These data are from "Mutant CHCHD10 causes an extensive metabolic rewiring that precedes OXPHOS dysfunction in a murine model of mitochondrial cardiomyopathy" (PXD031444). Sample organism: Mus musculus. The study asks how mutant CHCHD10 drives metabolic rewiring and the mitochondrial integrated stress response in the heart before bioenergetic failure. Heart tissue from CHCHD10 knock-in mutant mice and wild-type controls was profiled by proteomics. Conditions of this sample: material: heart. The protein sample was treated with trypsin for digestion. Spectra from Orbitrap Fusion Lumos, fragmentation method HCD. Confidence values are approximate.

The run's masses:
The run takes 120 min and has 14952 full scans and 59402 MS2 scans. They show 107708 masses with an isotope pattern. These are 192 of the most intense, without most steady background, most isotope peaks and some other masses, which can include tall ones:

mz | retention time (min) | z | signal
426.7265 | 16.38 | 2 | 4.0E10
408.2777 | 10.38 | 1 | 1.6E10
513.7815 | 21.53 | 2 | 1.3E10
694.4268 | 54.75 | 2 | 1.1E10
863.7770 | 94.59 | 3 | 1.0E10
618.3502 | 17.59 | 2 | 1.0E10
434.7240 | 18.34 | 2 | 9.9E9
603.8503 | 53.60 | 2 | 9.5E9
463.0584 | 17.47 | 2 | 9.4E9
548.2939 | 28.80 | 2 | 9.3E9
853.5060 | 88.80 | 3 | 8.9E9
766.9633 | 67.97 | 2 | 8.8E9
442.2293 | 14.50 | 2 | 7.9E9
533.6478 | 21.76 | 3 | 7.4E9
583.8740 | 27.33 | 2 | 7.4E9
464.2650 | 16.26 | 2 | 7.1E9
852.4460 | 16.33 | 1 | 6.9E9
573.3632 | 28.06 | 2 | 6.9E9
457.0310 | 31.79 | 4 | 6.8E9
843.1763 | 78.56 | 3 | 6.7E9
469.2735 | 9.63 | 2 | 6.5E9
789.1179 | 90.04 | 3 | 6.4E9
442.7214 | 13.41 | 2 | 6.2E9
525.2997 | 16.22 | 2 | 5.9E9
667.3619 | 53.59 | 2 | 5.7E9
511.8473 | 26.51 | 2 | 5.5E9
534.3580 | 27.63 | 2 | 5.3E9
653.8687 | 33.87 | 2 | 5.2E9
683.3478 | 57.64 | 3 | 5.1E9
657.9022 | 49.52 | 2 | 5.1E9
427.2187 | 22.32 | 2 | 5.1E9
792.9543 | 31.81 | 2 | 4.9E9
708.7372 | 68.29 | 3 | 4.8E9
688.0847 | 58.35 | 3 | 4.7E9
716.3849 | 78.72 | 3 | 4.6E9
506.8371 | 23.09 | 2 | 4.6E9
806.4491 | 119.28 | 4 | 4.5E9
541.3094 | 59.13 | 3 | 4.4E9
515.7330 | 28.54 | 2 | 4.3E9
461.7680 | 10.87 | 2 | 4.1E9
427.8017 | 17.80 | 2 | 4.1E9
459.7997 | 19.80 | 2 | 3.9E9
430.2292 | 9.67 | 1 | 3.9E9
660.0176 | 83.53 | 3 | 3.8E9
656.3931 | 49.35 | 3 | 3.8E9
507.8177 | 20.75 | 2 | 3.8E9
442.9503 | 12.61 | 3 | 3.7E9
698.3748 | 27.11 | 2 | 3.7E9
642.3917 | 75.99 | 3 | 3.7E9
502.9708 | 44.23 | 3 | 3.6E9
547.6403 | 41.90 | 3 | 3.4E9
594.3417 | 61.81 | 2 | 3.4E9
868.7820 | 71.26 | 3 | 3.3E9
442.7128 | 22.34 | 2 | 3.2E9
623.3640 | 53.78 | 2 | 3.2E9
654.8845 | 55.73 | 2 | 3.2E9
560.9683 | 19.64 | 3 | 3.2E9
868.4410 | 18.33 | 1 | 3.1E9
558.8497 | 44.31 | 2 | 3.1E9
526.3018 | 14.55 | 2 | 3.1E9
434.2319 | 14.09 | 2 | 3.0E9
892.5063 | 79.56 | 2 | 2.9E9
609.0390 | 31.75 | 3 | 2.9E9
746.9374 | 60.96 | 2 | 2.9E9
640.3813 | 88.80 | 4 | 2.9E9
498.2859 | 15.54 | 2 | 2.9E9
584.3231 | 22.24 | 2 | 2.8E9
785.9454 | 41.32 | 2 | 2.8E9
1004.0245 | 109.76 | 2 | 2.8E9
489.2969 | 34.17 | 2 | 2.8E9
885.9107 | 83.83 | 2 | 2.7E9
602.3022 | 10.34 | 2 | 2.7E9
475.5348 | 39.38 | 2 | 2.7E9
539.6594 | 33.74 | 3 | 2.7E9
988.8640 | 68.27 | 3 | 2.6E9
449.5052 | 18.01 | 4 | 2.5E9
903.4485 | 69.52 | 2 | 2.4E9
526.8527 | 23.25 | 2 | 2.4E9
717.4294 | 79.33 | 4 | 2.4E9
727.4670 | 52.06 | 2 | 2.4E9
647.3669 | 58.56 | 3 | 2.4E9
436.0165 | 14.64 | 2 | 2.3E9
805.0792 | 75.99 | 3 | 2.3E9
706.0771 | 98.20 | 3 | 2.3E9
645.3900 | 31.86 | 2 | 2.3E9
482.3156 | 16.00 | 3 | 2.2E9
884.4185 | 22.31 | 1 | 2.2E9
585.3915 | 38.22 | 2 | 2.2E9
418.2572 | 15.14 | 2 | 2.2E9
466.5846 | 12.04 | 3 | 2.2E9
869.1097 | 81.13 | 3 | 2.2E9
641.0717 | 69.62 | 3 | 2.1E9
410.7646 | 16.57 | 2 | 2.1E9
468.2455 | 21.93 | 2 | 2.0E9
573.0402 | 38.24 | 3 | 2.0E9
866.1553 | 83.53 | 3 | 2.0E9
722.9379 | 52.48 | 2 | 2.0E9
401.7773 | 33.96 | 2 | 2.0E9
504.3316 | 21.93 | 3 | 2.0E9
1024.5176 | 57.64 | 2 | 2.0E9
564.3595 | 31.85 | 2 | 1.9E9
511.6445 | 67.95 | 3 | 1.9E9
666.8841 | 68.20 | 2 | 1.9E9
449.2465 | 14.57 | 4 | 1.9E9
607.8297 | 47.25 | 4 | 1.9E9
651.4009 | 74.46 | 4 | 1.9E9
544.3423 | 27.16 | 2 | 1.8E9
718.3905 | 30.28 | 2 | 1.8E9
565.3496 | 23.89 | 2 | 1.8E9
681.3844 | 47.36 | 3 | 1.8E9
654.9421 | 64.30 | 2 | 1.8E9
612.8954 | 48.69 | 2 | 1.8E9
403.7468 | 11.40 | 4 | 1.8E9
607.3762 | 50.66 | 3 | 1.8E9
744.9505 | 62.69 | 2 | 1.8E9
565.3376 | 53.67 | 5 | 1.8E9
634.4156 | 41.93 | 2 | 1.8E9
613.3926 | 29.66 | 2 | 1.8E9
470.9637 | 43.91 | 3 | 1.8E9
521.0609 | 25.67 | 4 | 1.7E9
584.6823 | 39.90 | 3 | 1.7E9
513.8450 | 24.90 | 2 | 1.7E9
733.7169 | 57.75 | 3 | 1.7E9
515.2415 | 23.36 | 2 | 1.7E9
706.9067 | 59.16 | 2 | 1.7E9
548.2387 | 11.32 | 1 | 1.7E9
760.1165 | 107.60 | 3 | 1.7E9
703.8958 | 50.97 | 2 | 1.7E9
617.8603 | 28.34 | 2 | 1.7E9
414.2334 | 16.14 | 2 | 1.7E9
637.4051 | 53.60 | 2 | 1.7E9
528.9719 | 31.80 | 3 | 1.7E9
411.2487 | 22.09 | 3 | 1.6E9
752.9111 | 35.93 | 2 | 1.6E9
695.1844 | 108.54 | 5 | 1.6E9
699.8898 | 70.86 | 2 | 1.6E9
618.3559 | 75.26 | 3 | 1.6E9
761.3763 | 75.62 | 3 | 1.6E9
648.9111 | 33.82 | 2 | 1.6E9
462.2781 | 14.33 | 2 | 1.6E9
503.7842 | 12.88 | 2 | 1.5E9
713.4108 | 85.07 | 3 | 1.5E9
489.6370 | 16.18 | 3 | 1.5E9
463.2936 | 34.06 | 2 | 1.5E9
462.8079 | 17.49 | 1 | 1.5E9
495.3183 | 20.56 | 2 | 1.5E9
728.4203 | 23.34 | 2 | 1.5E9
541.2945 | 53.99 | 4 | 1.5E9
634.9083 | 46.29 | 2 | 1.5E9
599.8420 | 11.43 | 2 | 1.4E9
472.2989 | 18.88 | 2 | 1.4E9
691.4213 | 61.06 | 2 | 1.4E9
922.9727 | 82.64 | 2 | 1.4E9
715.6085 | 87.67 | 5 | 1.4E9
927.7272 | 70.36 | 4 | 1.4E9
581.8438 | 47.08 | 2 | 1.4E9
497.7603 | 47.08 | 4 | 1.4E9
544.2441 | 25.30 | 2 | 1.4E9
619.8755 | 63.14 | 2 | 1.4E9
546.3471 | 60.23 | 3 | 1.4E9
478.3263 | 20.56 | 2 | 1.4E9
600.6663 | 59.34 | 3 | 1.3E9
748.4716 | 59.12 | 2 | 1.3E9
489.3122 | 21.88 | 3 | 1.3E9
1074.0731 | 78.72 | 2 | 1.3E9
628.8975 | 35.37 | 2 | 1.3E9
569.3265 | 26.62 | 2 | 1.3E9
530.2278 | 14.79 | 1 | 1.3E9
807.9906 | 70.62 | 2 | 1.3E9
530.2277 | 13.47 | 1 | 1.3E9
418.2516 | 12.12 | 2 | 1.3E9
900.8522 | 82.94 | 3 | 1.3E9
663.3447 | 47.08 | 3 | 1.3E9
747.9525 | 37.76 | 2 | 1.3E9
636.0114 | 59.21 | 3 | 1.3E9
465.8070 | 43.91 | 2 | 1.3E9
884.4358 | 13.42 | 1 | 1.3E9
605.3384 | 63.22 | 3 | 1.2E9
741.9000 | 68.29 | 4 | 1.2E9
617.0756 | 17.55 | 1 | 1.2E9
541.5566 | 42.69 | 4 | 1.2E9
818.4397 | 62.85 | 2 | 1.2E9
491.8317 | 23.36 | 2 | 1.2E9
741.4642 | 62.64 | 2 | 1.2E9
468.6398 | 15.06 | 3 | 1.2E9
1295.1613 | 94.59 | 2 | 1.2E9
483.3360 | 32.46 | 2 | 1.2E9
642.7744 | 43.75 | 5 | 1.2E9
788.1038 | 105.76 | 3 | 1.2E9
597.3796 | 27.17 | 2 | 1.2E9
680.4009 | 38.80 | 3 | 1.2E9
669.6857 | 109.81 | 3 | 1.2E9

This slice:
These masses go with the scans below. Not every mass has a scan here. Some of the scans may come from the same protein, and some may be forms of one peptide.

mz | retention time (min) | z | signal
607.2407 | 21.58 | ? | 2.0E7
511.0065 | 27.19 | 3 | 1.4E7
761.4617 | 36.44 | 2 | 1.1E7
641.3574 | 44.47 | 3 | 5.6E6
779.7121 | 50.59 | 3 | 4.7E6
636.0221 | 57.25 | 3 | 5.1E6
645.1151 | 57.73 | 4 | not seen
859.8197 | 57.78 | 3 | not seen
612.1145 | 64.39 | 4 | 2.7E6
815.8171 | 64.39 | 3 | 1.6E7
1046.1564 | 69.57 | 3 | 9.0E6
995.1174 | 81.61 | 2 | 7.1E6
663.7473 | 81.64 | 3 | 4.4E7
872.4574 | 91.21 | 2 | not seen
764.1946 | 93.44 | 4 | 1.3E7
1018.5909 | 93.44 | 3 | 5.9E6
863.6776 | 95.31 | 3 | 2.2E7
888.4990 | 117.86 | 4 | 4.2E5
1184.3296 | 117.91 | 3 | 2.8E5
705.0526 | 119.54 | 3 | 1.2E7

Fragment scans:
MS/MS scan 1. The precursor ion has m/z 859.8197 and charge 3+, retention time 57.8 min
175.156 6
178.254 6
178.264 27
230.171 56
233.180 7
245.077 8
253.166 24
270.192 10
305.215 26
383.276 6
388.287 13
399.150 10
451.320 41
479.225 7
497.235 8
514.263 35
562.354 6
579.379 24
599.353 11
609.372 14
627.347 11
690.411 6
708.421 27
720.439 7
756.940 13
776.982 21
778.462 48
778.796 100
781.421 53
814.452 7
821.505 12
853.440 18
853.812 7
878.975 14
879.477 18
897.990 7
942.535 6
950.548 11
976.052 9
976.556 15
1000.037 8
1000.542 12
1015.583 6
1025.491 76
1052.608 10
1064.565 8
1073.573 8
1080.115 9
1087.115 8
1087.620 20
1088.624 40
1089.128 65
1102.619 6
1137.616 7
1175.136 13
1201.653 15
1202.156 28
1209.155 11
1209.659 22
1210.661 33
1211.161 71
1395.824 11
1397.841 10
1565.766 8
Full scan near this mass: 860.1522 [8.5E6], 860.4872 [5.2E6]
Peak annotations:
- b2, 245.077
- whole tag, 305.215
- internal-LRL, 383.276
- internal-PEGD, 399.150
- y1, 451.320
- b4-NH3, 497.235
- b4, 514.263
- y2-NH3, 562.354
- y2, 579.379
- a5, 599.353
- b5, 627.347
- y3-H2O, 690.411
- y3, 708.421
- y7 2+, 720.439
- y8 2+, 776.982
- y15 3+, 778.462
- y15 3+ M+1, 778.796
- b12 2+, 814.452
- y4, 821.505
- b7, 853.440
- p-H2O 3+, 853.812
- b13 2+, 878.975
- b13 2+ M+1, 879.477
- y5, 950.548
- y12 2+, 976.052
- y12 2+ M+1, 976.556
- b15 2+, 1000.037
- b15 2+ M+1, 1000.542
- b9, 1025.491
Ranking:
1. EDLRLPEGDLGK[TMTpro]EIEQK[TMTpro] (confidence 99%)
From: Eukaryotic translation initiation factor 5A-1 (Eif5a, P63242)

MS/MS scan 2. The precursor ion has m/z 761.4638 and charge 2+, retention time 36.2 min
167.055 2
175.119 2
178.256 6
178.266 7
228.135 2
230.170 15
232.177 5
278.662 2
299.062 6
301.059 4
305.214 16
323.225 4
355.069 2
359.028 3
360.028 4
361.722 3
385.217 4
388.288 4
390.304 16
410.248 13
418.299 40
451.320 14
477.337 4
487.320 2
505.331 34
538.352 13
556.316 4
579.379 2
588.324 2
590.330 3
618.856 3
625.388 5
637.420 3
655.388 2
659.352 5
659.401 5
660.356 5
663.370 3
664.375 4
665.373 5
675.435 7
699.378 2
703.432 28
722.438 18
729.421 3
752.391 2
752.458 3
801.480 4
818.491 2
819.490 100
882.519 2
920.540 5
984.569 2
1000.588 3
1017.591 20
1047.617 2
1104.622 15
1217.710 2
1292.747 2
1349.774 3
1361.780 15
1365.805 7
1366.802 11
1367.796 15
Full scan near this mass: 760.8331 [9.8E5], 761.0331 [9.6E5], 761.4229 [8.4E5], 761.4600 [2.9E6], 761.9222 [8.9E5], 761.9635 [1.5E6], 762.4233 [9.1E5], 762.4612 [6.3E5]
Peak annotations:
- whole tag, 305.214
- y4 2+, 361.722
- a1, 390.304
- y5 2+, 410.248
- b1, 418.299
- y1, 451.320
- a2, 477.337
- b2-H2O, 487.320
- b2, 505.331
- y2, 538.352
- y3, 625.388
- a4, 675.435
- b4, 703.432
- y4, 722.438
- p-H2O 2+, 752.458
- y5-H2O, 801.480
- y5, 819.490
- y6, 920.540
- b7, 984.569
- y7, 1017.591
- y8, 1104.622
Ranking:
1. [TMTpro]-LSPTPPSSK[TMTpro] (confidence 99%)
From: Nascent polypeptide-associated complex subunit alpha, muscle-specific form (Naca, P70670)

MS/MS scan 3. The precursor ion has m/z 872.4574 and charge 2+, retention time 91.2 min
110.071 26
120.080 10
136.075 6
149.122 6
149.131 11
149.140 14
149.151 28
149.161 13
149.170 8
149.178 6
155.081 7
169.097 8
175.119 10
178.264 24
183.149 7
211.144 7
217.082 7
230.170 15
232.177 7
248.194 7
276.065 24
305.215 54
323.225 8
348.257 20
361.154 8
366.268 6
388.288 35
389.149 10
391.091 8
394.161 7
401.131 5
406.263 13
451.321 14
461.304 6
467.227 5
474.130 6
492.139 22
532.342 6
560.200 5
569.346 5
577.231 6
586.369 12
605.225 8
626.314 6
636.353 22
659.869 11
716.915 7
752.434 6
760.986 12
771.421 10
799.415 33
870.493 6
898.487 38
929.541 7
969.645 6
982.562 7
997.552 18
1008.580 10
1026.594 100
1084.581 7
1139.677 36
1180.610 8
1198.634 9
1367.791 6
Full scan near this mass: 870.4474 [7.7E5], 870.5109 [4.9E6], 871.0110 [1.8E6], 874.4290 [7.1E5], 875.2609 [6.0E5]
Peak annotations:
- y1, 175.119
- b2, 217.082
- internal-C[Carbamidomethyl]DI, 389.149
- internal-DC[Carbamidomethyl]D, 391.091
- b4-H2O, 474.130
- b4, 492.139
- y5-NH3, 569.346
- a5, 577.231
- y5, 586.369
- b5, 605.225
- internal-PTIENA, 626.314
- y8, 929.541
- y9-H2O, 1008.580
- y9, 1026.594
- y10, 1139.677
- y12, 1367.791
Ranking:
1. TDC[Carbamidomethyl]DILPTIENAIIR (confidence 90%)
From: Complement factor H-related protein C (Cfhr4, Q0KHD3)

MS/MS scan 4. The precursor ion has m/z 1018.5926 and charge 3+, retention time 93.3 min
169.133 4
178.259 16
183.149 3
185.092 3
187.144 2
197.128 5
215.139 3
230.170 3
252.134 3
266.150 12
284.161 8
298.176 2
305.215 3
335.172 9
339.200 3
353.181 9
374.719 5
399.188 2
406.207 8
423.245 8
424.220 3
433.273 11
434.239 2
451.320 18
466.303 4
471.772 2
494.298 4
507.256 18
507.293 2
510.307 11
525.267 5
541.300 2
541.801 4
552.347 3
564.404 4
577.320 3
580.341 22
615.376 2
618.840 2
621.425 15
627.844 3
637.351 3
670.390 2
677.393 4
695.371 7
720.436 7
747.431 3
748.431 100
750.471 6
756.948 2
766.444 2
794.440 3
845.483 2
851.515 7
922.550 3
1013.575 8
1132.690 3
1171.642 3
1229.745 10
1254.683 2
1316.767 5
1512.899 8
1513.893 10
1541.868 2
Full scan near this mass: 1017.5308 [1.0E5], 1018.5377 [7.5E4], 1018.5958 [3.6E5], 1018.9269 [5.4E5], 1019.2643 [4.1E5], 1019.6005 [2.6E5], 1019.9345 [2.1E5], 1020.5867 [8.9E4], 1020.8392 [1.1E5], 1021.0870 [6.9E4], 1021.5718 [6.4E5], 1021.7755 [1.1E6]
Peak annotations:
- internal-VP-CO, 169.133
- internal-SP, 185.092
- internal-TL-CO, 187.144
- internal-VP, 197.128
- internal-TL, 215.139
- internal-PAP, 266.150
- internal-PVS, 284.161
- internal-SPL, 298.176
- whole tag, 305.215
- internal-PPAS, 353.181
- internal-PATE, 399.188
- internal-PPASA, 424.220
- b1, 433.273
- internal-PAPPA, 434.239
- y1, 451.320
- internal-PVSPL, 494.298
- y7 2+, 510.307
- internal-PPASAT, 525.267
- internal-PASATL, 541.300
- a2, 552.347
- y2, 564.404
- b2, 580.341
- y9 2+, 615.376
- y3, 621.425
- b3, 677.393
- a4, 720.436
- b4, 748.431
- y4, 750.471
- y12 2+, 756.948
- b5, 845.483
- y5, 851.515
- y6, 922.550
- b7, 1013.575
- y8, 1132.690
- b9, 1171.642
- y9, 1229.745
- b10-H2O, 1254.683
- y10, 1316.767
- y12, 1512.899
- y12 M+1, 1513.893
- b13, 1541.868
Ranking:
1. [TMTpro]-QFPAPPASATLGVPVSPLPATEGLK[TMTpro] (confidence 99%)
From: Nascent polypeptide-associated complex subunit alpha, muscle-specific form (Naca, P70670)

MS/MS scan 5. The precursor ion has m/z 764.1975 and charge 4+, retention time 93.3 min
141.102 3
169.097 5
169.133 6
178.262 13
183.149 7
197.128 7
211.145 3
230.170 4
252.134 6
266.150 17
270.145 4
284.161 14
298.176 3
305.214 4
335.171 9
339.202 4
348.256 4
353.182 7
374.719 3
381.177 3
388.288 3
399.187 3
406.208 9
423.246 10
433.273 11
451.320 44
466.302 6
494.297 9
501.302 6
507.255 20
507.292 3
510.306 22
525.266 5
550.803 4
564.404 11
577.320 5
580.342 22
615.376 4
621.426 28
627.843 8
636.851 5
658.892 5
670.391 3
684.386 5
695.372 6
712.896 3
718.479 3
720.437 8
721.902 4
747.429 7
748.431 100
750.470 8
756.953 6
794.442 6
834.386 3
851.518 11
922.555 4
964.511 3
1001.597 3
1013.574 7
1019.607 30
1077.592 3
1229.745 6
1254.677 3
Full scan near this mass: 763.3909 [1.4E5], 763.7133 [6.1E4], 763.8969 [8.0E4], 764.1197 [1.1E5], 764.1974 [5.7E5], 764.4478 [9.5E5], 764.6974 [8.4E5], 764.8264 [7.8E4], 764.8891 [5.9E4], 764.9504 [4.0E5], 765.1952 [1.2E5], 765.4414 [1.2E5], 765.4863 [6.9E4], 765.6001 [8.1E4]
The same neutral mass as scan 4, at another charge and at about the same time. Shared peaks include that scan's y3, y4, y5, y6, y7 2+, y9, y9 2+ and y12 2+.
Peak annotations:
- internal-PA-CO, 141.102
- internal-PA, 169.097
- internal-VP-CO, 169.133
- internal-PL-CO, 183.149
- internal-VP, 197.128
- internal-PL, 211.145
- internal-PAT-H2O, 252.134
- internal-PAP, 266.150
- internal-PAT, 270.145
- internal-PVS, 284.161
- internal-SPL, 298.176
- whole tag, 305.214
- internal-PPAS, 353.182
- internal-PATE, 399.187
- b1, 433.273
- y1, 451.320
- internal-PVSPL, 494.297
- y7-H2O 2+, 501.302
- y7 2+, 510.306
- internal-PPASAT, 525.266
- y2, 564.404
- b2, 580.342
- y9 2+, 615.376
- y3, 621.426
- y10 2+, 658.892
- a4, 720.437
- b4, 748.431
- y4, 750.470
- y12 2+, 756.953
- y5, 851.518
- y6, 922.555
- y7-H2O, 1001.597
- b7, 1013.574
- y7, 1019.607
- y9, 1229.745
- b10-H2O, 1254.677
Ranking:
1. [TMTpro]-QFPAPPASATLGVPVSPLPATEGLK[TMTpro] (confidence 99%)
From: Nascent polypeptide-associated complex subunit alpha, muscle-specific form (Naca, P70670)

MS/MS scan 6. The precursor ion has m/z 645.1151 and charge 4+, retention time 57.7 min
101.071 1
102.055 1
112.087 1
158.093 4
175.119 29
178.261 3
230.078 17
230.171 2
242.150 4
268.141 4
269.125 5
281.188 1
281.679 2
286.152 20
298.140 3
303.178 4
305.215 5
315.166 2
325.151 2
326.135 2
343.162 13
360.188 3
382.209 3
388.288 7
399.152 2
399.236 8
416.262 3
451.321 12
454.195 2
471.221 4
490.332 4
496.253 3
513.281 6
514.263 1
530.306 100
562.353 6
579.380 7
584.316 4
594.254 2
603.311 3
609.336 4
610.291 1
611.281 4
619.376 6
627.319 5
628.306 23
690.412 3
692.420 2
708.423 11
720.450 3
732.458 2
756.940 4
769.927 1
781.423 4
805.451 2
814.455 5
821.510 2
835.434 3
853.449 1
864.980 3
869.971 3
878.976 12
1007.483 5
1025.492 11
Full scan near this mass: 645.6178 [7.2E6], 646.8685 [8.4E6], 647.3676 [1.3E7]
The same neutral mass as scan 1, at another charge and at about the same time. Recurring here: that scan's b7, b9, b12 2+, b13 2+, y1, y2, y3 and y4.
Peak annotations:
- Q immonium, 101.071
- a1, 102.055
- R-NH3 immonium, 112.087
- y2-NH3 2+, 281.679
- whole tag, 305.215
- internal-GDLG, 343.162
- internal-PEGD, 399.152
- y1, 451.321
- b4-H2O, 496.253
- b4, 514.263
- y2-NH3, 562.353
- y2, 579.380
- b5-H2O, 609.336
- internal-GK[TMTpro]E, 619.376
- y3-H2O, 690.412
- y3, 708.423
- internal-LGK[TMTpro]E, 732.458
- b12-H2O 2+, 805.451
- b12 2+, 814.455
- y4, 821.510
- b7-H2O, 835.434
- b7, 853.449
- b13-H2O 2+, 869.971
- b13 2+, 878.976
- b9-H2O, 1007.483
- b9, 1025.492
Ranking:
1. EDLRLPEGDLGK[TMTpro]EIEQK[TMTpro] (confidence 99%)
From: Eukaryotic translation initiation factor 5A-1 (Eif5a, P63242)

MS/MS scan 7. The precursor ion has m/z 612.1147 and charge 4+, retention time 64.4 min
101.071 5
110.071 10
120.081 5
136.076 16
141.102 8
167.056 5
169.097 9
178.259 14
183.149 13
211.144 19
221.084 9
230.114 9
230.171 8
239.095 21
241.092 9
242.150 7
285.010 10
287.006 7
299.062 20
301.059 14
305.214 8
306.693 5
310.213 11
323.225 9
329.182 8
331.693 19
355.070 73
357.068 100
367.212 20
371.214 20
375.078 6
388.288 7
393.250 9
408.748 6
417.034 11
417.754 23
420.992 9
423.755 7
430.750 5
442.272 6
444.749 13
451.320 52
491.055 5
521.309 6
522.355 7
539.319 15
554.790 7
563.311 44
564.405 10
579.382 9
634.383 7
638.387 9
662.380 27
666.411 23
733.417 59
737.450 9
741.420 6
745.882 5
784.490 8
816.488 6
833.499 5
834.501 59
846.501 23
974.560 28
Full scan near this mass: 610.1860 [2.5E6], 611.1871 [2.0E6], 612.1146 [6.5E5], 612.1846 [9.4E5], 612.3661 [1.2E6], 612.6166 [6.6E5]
Peak annotations:
- Q immonium, 101.071
- whole tag, 305.214
- internal-PLV, 310.213
- internal-VTQ, 329.182
- y5-H2O 2+, 408.748
- y5 2+, 417.754
- y1, 451.320
- internal-PLVTQ, 539.319
- b3, 563.311
- y2, 579.382
- a4, 634.383
- internal-PLVTQV, 638.387
- b4, 662.380
- y3, 666.411
- b5, 733.417
- y4, 737.450
- y5-H2O, 816.488
- y5, 834.501
- b6, 846.501
- b7, 974.560
Ranking:
1. [TMTpro]-GSNVALQPLVTQVPASQK[TMTpro] (confidence 99%)
From: Nascent polypeptide-associated complex subunit alpha, muscle-specific form (Naca, P70670)

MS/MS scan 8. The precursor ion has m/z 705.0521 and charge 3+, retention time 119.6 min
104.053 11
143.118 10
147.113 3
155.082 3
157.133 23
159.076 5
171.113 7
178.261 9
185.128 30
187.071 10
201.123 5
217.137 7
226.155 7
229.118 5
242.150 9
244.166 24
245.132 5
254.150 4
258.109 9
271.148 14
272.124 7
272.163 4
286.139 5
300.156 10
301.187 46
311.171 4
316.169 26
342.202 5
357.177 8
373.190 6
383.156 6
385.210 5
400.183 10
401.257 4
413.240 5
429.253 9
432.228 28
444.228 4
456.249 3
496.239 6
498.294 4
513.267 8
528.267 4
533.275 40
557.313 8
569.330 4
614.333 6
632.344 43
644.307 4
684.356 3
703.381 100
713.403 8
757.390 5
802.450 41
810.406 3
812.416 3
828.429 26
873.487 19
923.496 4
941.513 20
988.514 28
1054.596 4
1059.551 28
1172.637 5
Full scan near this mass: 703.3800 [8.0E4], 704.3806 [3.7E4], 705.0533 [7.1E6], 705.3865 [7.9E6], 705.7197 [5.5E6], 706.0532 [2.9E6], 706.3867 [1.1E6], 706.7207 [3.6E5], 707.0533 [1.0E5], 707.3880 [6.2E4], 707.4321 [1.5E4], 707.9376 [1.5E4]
Peak annotations:
- M immonium, 104.053
- y8-H2O 2+, 413.240
- b6-H2O, 923.496
- b6, 941.513
- y11, 1172.637
Ranking:
1. [TMTpro]-M[Oxidation]GFLTAVTQ[Deamidated]GLVRGADR (confidence 30%)
2. another sequence or form (confidence 70%)
From: Large ribosomal subunit protein mL41 (Mrpl41, Q9CQN7), if the peptide is right

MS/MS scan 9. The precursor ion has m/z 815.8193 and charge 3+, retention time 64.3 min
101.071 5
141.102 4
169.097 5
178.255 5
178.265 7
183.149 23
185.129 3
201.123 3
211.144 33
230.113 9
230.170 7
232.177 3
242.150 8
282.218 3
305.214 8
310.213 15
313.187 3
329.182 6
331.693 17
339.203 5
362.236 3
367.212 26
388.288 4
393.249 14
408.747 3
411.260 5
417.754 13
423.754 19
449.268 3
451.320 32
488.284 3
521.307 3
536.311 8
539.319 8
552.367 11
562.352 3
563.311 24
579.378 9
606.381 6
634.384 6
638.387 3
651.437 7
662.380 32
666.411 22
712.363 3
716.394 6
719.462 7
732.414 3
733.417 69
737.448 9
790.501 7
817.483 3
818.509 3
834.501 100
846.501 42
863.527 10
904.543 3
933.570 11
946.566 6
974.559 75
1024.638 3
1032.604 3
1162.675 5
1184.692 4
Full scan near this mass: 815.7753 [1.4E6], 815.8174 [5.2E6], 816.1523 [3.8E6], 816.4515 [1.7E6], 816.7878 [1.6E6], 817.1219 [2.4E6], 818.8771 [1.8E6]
The same neutral mass as scan 7, in a different charge state and at about the same time. Shared peaks include that scan's b6, b7, y1, y2, y3, y4, y5 and y5 2+.
Peak annotations:
- Q immonium, 101.071
- internal-PA-CO, 141.102
- internal-PA, 169.097
- internal-PL-CO, 183.149
- internal-AL, 185.129
- internal-VT, 201.123
- internal-PL, 211.144
- internal-TQ, 230.113
- internal-LQ, 242.150
- whole tag, 305.214
- internal-PLV, 310.213
- internal-ALQ, 313.187
- internal-VTQ, 329.182
- internal-LQP, 339.203
- b1, 362.236
- y5-H2O 2+, 408.747
- internal-PLVT, 411.260
- y5 2+, 417.754
- b2, 449.268
- y1, 451.320
- internal-PLVTQ, 539.319
- y2-NH3, 562.352
- b3, 563.311
- y2, 579.378
- a4, 634.384
- internal-PLVTQV, 638.387
- b4, 662.380
- y3, 666.411
- b5-NH3, 716.394
- b5, 733.417
- y4, 737.448
- a6, 818.509
- y5, 834.501
- b6, 846.501
- y6, 933.570
- a7, 946.566
- b7, 974.559
- y8, 1162.675
- b9, 1184.692
Ranking:
1. [TMTpro]-GSNVALQPLVTQVPASQK[TMTpro] (confidence 99%)
From: Nascent polypeptide-associated complex subunit alpha, muscle-specific form (Naca, P70670)

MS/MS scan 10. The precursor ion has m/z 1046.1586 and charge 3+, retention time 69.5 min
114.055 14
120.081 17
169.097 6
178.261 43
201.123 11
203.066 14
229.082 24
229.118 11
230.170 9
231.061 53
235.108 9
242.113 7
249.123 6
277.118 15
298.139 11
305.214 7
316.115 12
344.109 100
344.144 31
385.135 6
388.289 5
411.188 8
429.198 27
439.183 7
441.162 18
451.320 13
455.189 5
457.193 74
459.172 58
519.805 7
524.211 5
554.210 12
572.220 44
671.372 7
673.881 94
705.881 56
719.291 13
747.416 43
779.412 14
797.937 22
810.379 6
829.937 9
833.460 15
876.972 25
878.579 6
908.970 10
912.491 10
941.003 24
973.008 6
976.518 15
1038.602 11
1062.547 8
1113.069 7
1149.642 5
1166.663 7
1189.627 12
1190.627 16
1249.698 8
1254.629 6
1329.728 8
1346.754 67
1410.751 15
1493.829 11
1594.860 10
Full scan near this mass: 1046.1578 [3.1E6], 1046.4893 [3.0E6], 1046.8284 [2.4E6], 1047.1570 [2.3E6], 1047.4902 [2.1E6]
Peak annotations:
- b1, 114.055
- F immonium, 120.081
- b2, 229.082
- whole tag, 305.214
- a3, 316.115
- b3, 344.109
- internal-DDL, 344.144
- a4, 429.198
- b4-H2O, 439.183
- y1, 451.320
- b4, 457.193
- internal-DDLD, 459.172
- y6 2+, 519.805
- b5-H2O, 554.210
- b5, 572.220
- y9-CH4SO 2+, 673.881
- y9 2+, 705.881
- b6, 719.291
- y10-CH4SO 2+, 747.416
- y10 2+, 779.412
- y11-CH4SO 2+, 797.937
- y11 2+, 829.937
- y13-CH4SO 2+, 876.972
- y5, 878.579
- y13 2+, 908.970
- y15-CH4SO 2+, 941.003
- y15 2+, 973.008
- y6, 1038.602
- y7-NH3, 1149.642
- y7, 1166.663
- y8-CH4SO, 1249.698
- y9-CH4SO, 1346.754
- y9, 1410.751
- y10-CH4SO, 1493.829
- y11-CH4SO, 1594.860
Ranking:
1. [Acetyl]-ADDLDFETGDAGASATFPM[Oxidation]QC[Carbamidomethyl]SALRK[TMTpro] (confidence 99%)
From: Eukaryotic translation initiation factor 5A-1 (Eif5a, P63242)

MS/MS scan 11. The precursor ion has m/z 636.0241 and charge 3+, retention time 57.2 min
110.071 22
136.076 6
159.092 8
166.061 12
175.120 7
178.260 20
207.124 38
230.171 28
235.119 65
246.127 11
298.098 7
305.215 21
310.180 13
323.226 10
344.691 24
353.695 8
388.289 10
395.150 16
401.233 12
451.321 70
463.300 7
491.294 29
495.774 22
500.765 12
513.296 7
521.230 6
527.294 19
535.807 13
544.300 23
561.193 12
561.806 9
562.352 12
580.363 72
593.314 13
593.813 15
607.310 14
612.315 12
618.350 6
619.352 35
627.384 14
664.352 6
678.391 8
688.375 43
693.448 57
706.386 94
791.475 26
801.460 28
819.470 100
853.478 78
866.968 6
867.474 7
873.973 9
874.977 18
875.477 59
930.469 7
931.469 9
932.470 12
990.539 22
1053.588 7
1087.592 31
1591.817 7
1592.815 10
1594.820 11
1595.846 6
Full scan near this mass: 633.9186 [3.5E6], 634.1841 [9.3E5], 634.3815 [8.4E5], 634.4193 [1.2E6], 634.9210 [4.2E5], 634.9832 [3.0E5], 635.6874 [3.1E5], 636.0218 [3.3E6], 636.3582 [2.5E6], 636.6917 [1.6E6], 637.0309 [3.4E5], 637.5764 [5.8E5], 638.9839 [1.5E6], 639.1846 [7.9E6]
Peak annotations:
- H immonium, 110.071
- W immonium, 159.092
- internal-PH-CO, 207.124
- internal-PH, 235.119
- internal-HC[Carbamidomethyl], 298.098
- whole tag, 305.215
- internal-PHC[Carbamidomethyl], 395.150
- y1, 451.321
- a1, 463.300
- b1, 491.294
- y5 2+, 495.774
- b6 2+, 527.294
- y6 2+, 544.300
- y2-H2O, 562.352
- y2, 580.363
- b7 2+, 607.310
- b2, 619.352
- a3, 678.391
- b3-H2O, 688.375
- y3, 693.448
- b3, 706.386
- a4, 791.475
- b4-H2O, 801.460
- b4, 819.470
- y4, 853.478
- y5, 990.539
- b6, 1053.588
- y6, 1087.592
Ranking:
1. [TMTpro]-WQSLPHC[Carbamidomethyl]IEK[TMTpro] (confidence 99%)
From: Complement factor H-related protein C (Cfhr4, Q0KHD3)

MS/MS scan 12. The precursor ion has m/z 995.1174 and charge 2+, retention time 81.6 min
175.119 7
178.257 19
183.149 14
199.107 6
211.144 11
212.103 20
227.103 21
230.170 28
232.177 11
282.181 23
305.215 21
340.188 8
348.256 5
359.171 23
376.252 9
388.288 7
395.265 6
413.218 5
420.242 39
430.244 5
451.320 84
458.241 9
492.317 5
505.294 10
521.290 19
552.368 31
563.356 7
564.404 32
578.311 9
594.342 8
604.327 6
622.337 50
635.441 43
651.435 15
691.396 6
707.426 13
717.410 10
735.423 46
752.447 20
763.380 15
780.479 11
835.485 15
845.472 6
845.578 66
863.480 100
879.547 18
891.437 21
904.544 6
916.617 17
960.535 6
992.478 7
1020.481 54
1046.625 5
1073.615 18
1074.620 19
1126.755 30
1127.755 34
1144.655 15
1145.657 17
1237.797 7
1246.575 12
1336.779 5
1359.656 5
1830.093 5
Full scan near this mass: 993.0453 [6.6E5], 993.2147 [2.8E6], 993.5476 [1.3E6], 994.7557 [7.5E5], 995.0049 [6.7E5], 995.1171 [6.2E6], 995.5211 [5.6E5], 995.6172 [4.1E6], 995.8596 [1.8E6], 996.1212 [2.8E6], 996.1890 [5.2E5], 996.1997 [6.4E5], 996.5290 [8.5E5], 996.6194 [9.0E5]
Peak annotations:
- internal-PL-CO, 183.149
- internal-PL, 211.144
- internal-PLA, 282.181
- whole tag, 305.215
- internal-LAPI, 395.265
- b1, 420.242
- y1, 451.320
- internal-PLAPI, 492.317
- b2, 521.290
- internal-PLAPIA, 563.356
- y2, 564.404
- a3, 594.342
- b3-H2O, 604.327
- b3, 622.337
- y3, 635.441
- a4, 707.426
- b4-H2O, 717.410
- b4, 735.423
- a5, 835.485
- b5-H2O, 845.472
- y5, 845.578
- b5, 863.480
- y6, 916.617
- b6, 960.535
- b7, 1073.615
- b7 M+1, 1074.620
- y8, 1126.755
- y8 M+1, 1127.755
- b8, 1144.655
- b8 M+1, 1145.657
- b10-H2O, 1336.779
Ranking:
1. [TMTpro]-DTTLQPLAPIALK[TMTpro] (confidence 99%)
From: Nascent polypeptide-associated complex subunit alpha, muscle-specific form (Naca, P70670)

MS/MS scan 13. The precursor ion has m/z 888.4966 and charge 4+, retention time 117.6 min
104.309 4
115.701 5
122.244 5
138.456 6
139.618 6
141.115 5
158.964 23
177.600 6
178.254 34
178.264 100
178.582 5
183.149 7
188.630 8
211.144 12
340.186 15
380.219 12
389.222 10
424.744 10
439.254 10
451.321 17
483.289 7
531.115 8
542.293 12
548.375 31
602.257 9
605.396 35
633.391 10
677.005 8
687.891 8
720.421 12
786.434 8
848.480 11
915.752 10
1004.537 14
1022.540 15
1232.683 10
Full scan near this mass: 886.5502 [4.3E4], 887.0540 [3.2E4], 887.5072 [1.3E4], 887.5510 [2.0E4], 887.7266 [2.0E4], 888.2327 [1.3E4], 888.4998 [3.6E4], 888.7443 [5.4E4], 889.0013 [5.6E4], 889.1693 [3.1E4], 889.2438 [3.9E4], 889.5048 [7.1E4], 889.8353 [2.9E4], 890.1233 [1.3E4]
Peak annotations:
- internal-PLE, 340.186
- internal-PLEV, 439.254
- y1, 451.321
- y2, 548.375
- y3, 605.396
- b4, 633.391
- b5, 720.421
- b7, 848.480
- b9-H2O, 1004.537
- b9, 1022.540
- b11, 1232.683
Ranking:
1. [TMTpro]-GSALSGASSPLYPLEVSFLPEAGLAVQGPK[TMTpro] (confidence 90%)
From: Nascent polypeptide-associated complex subunit alpha, muscle-specific form (Naca, P70670)

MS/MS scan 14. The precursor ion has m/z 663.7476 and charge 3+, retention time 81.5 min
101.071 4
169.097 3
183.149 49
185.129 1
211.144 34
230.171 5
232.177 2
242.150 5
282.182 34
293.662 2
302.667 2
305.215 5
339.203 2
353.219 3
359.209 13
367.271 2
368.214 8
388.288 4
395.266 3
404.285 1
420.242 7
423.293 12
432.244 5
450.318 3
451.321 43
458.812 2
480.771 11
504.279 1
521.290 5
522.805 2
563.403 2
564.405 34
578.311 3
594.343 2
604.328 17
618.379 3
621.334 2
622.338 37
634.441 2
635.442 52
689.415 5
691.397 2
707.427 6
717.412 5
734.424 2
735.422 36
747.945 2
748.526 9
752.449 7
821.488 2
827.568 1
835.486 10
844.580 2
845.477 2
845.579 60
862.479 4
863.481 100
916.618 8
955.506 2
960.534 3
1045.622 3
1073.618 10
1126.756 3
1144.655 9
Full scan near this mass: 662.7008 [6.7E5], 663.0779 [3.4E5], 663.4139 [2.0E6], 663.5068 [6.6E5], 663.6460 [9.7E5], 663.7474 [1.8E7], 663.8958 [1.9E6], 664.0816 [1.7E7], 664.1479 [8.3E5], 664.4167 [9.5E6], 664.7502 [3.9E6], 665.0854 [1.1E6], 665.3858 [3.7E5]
The same neutral mass as scan 12, in a different charge state and at about the same time. Recurring here: that scan's b7, b8, y1, y2, y3, y5, y6 and y8.
Peak annotations:
- Q immonium, 101.071
- internal-AP, 169.097
- internal-PL-CO, 183.149
- internal-LA, 185.129
- internal-PL, 211.144
- internal-LQ, 242.150
- internal-PLA, 282.182
- whole tag, 305.215
- internal-LQP, 339.203
- internal-APIA, 353.219
- internal-LAPI, 395.266
- b1, 420.242
- y5 2+, 423.293
- y1, 451.321
- y6 2+, 458.812
- b2, 521.290
- y2, 564.405
- a3, 594.343
- b3-H2O, 604.328
- b3, 622.338
- y3, 635.442
- a4, 707.427
- b4-H2O, 717.412
- b4, 735.422
- y4, 748.526
- a5, 835.486
- b5-H2O, 845.477
- y5, 845.579
- b5, 863.481
- y6, 916.618
- b6, 960.534
- a7, 1045.622
- b7, 1073.618
- y8, 1126.756
- b8, 1144.655
Ranking:
1. [TMTpro]-DTTLQPLAPIALK[TMTpro] (confidence 99%)
From: Nascent polypeptide-associated complex subunit alpha, muscle-specific form (Naca, P70670)

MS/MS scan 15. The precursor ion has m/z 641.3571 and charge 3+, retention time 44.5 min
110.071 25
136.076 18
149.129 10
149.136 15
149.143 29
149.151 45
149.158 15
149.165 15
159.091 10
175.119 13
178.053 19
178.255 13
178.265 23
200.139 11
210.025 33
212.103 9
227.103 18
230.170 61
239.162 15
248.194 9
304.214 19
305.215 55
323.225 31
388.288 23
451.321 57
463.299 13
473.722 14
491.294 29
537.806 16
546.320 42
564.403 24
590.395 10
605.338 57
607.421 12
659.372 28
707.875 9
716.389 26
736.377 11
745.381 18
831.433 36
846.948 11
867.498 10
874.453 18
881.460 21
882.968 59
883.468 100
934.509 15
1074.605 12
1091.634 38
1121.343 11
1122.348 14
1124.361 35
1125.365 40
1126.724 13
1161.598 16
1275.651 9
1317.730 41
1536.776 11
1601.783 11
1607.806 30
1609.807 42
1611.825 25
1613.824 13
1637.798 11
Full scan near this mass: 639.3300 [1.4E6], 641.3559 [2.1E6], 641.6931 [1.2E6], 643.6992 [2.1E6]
Peak annotations:
- W immonium, 159.091
- y2 2+, 304.214
- whole tag, 305.215
- y1, 451.321
- a1, 463.299
- b1, 491.294
- y6-NH3 2+, 537.806
- y6 2+, 546.320
- y2-NH3, 590.395
- b2, 605.338
- y2, 607.421
- y8 2+, 659.372
- y9-NH3 2+, 707.875
- y9 2+, 716.389
- b9 2+, 736.377
- b4, 831.433
- y6-NH3, 1074.605
- y6, 1091.634
- y8, 1317.730
Ranking:
1. [TMTpro]-WNPEPNC[Carbamidomethyl]IRK[TMTpro] (confidence 99%)
From: Complement factor H-related protein C (Cfhr4, Q0KHD3)

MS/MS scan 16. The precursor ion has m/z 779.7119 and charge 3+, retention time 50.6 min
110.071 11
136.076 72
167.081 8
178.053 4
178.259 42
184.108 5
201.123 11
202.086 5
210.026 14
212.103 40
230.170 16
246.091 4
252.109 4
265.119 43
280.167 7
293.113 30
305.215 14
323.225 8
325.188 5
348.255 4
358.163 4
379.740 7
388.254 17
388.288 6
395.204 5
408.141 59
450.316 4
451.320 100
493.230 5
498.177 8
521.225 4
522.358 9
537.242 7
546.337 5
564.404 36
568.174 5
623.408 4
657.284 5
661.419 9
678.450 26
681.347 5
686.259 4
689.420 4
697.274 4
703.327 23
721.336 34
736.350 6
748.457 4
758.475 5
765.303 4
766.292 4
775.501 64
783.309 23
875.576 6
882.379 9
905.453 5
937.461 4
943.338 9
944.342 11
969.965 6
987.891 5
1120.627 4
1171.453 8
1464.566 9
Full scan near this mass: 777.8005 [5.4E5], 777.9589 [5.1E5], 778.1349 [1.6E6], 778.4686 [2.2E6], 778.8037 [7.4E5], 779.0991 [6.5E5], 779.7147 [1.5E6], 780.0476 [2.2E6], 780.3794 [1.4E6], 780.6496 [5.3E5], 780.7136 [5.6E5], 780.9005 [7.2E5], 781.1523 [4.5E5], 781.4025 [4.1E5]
Peak annotations:
- H immonium, 110.071
- Y immonium, 136.076
- internal-PN-CO, 184.108
- internal-PN, 212.103
- internal-NM, 246.091
- internal-HN, 252.109
- a2, 265.119
- b2, 293.113
- whole tag, 305.215
- internal-PNI, 325.188
- internal-EDI, 358.163
- y4-NH3 2+, 379.740
- y4 2+, 388.254
- b3, 408.141
- y1, 451.320
- a4, 493.230
- internal-HNMD, 498.177
- b4, 521.225
- internal-PSTHN, 537.242
- y2, 564.404
- y3-NH3, 661.419
- y3, 678.450
- y4-NH3, 758.475
- y4, 775.501
- y7, 1120.627
Ranking:
1. YEDIC[Carbamidomethyl]PSTHNMDVPNIK[TMTpro] (confidence 99%)
From: Eukaryotic translation initiation factor 5A-1 (Eif5a, P63242) (or a close relative)

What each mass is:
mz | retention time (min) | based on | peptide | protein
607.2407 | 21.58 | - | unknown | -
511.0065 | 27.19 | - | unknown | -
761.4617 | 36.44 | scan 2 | [TMTpro]-LSPTPPSSK[TMTpro] | Naca
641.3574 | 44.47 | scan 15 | [TMTpro]-WNPEPNC[Carbamidomethyl]IRK[TMTpro] | Cfhr4
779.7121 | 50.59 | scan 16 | YEDIC[Carbamidomethyl]PSTHNMDVPNIK[TMTpro] | Eif5a (or a close relative)
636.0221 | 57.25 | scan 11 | [TMTpro]-WQSLPHC[Carbamidomethyl]IEK[TMTpro] | Cfhr4
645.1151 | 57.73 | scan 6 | EDLRLPEGDLGK[TMTpro]EIEQK[TMTpro] | Eif5a
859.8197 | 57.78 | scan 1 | EDLRLPEGDLGK[TMTpro]EIEQK[TMTpro] | Eif5a
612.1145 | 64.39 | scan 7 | [TMTpro]-GSNVALQPLVTQVPASQK[TMTpro] | Naca
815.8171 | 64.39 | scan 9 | [TMTpro]-GSNVALQPLVTQVPASQK[TMTpro] | Naca
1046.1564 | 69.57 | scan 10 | [Acetyl]-ADDLDFETGDAGASATFPM[Oxidation]QC[Carbamidomethyl]SALRK[TMTpro] | Eif5a
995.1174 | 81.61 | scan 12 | [TMTpro]-DTTLQPLAPIALK[TMTpro] | Naca
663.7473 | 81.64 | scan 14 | [TMTpro]-DTTLQPLAPIALK[TMTpro] | Naca
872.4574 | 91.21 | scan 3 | TDC[Carbamidomethyl]DILPTIENAIIR | Cfhr4
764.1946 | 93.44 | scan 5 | [TMTpro]-QFPAPPASATLGVPVSPLPATEGLK[TMTpro] | Naca
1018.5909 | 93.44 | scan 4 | [TMTpro]-QFPAPPASATLGVPVSPLPATEGLK[TMTpro] | Naca
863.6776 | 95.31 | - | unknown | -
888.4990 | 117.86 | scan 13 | [TMTpro]-GSALSGASSPLYPLEVSFLPEAGLAVQGPK[TMTpro] | Naca
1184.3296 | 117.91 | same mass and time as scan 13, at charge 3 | [TMTpro]-GSALSGASSPLYPLEVSFLPEAGLAVQGPK[TMTpro] | Naca
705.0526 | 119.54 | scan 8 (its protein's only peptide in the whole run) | [TMTpro]-M[Oxidation]GFLTAVTQ[Deamidated]GLVRGADR (only a guess) | Mrpl41, if the peptide is right (rests on one peptide)

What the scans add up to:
- Scans 1, 6, 10 and 16: 3 peptides of Eukaryotic translation initiation factor 5A-1 (Eif5a, P63242). These scans cover residues 2-27, 69-85 and 110-126 of its 154 residues. 1 of the peptides could also come from a close relative.
- Scans 2, 4, 5, 7, 9, 12, 13 and 14: 5 peptides of Nascent polypeptide-associated complex subunit alpha, muscle-specific form (Naca, P70670). These scans cover residues 377-394, 455-479, 505-517, 710-739 and 745-753 of its 2187 residues.
- Scans 3, 11 and 15: 3 peptides of Complement factor H-related protein C (Cfhr4, Q0KHD3). These scans cover residues 500-509, 559-568 and 696-710 of its 879 residues.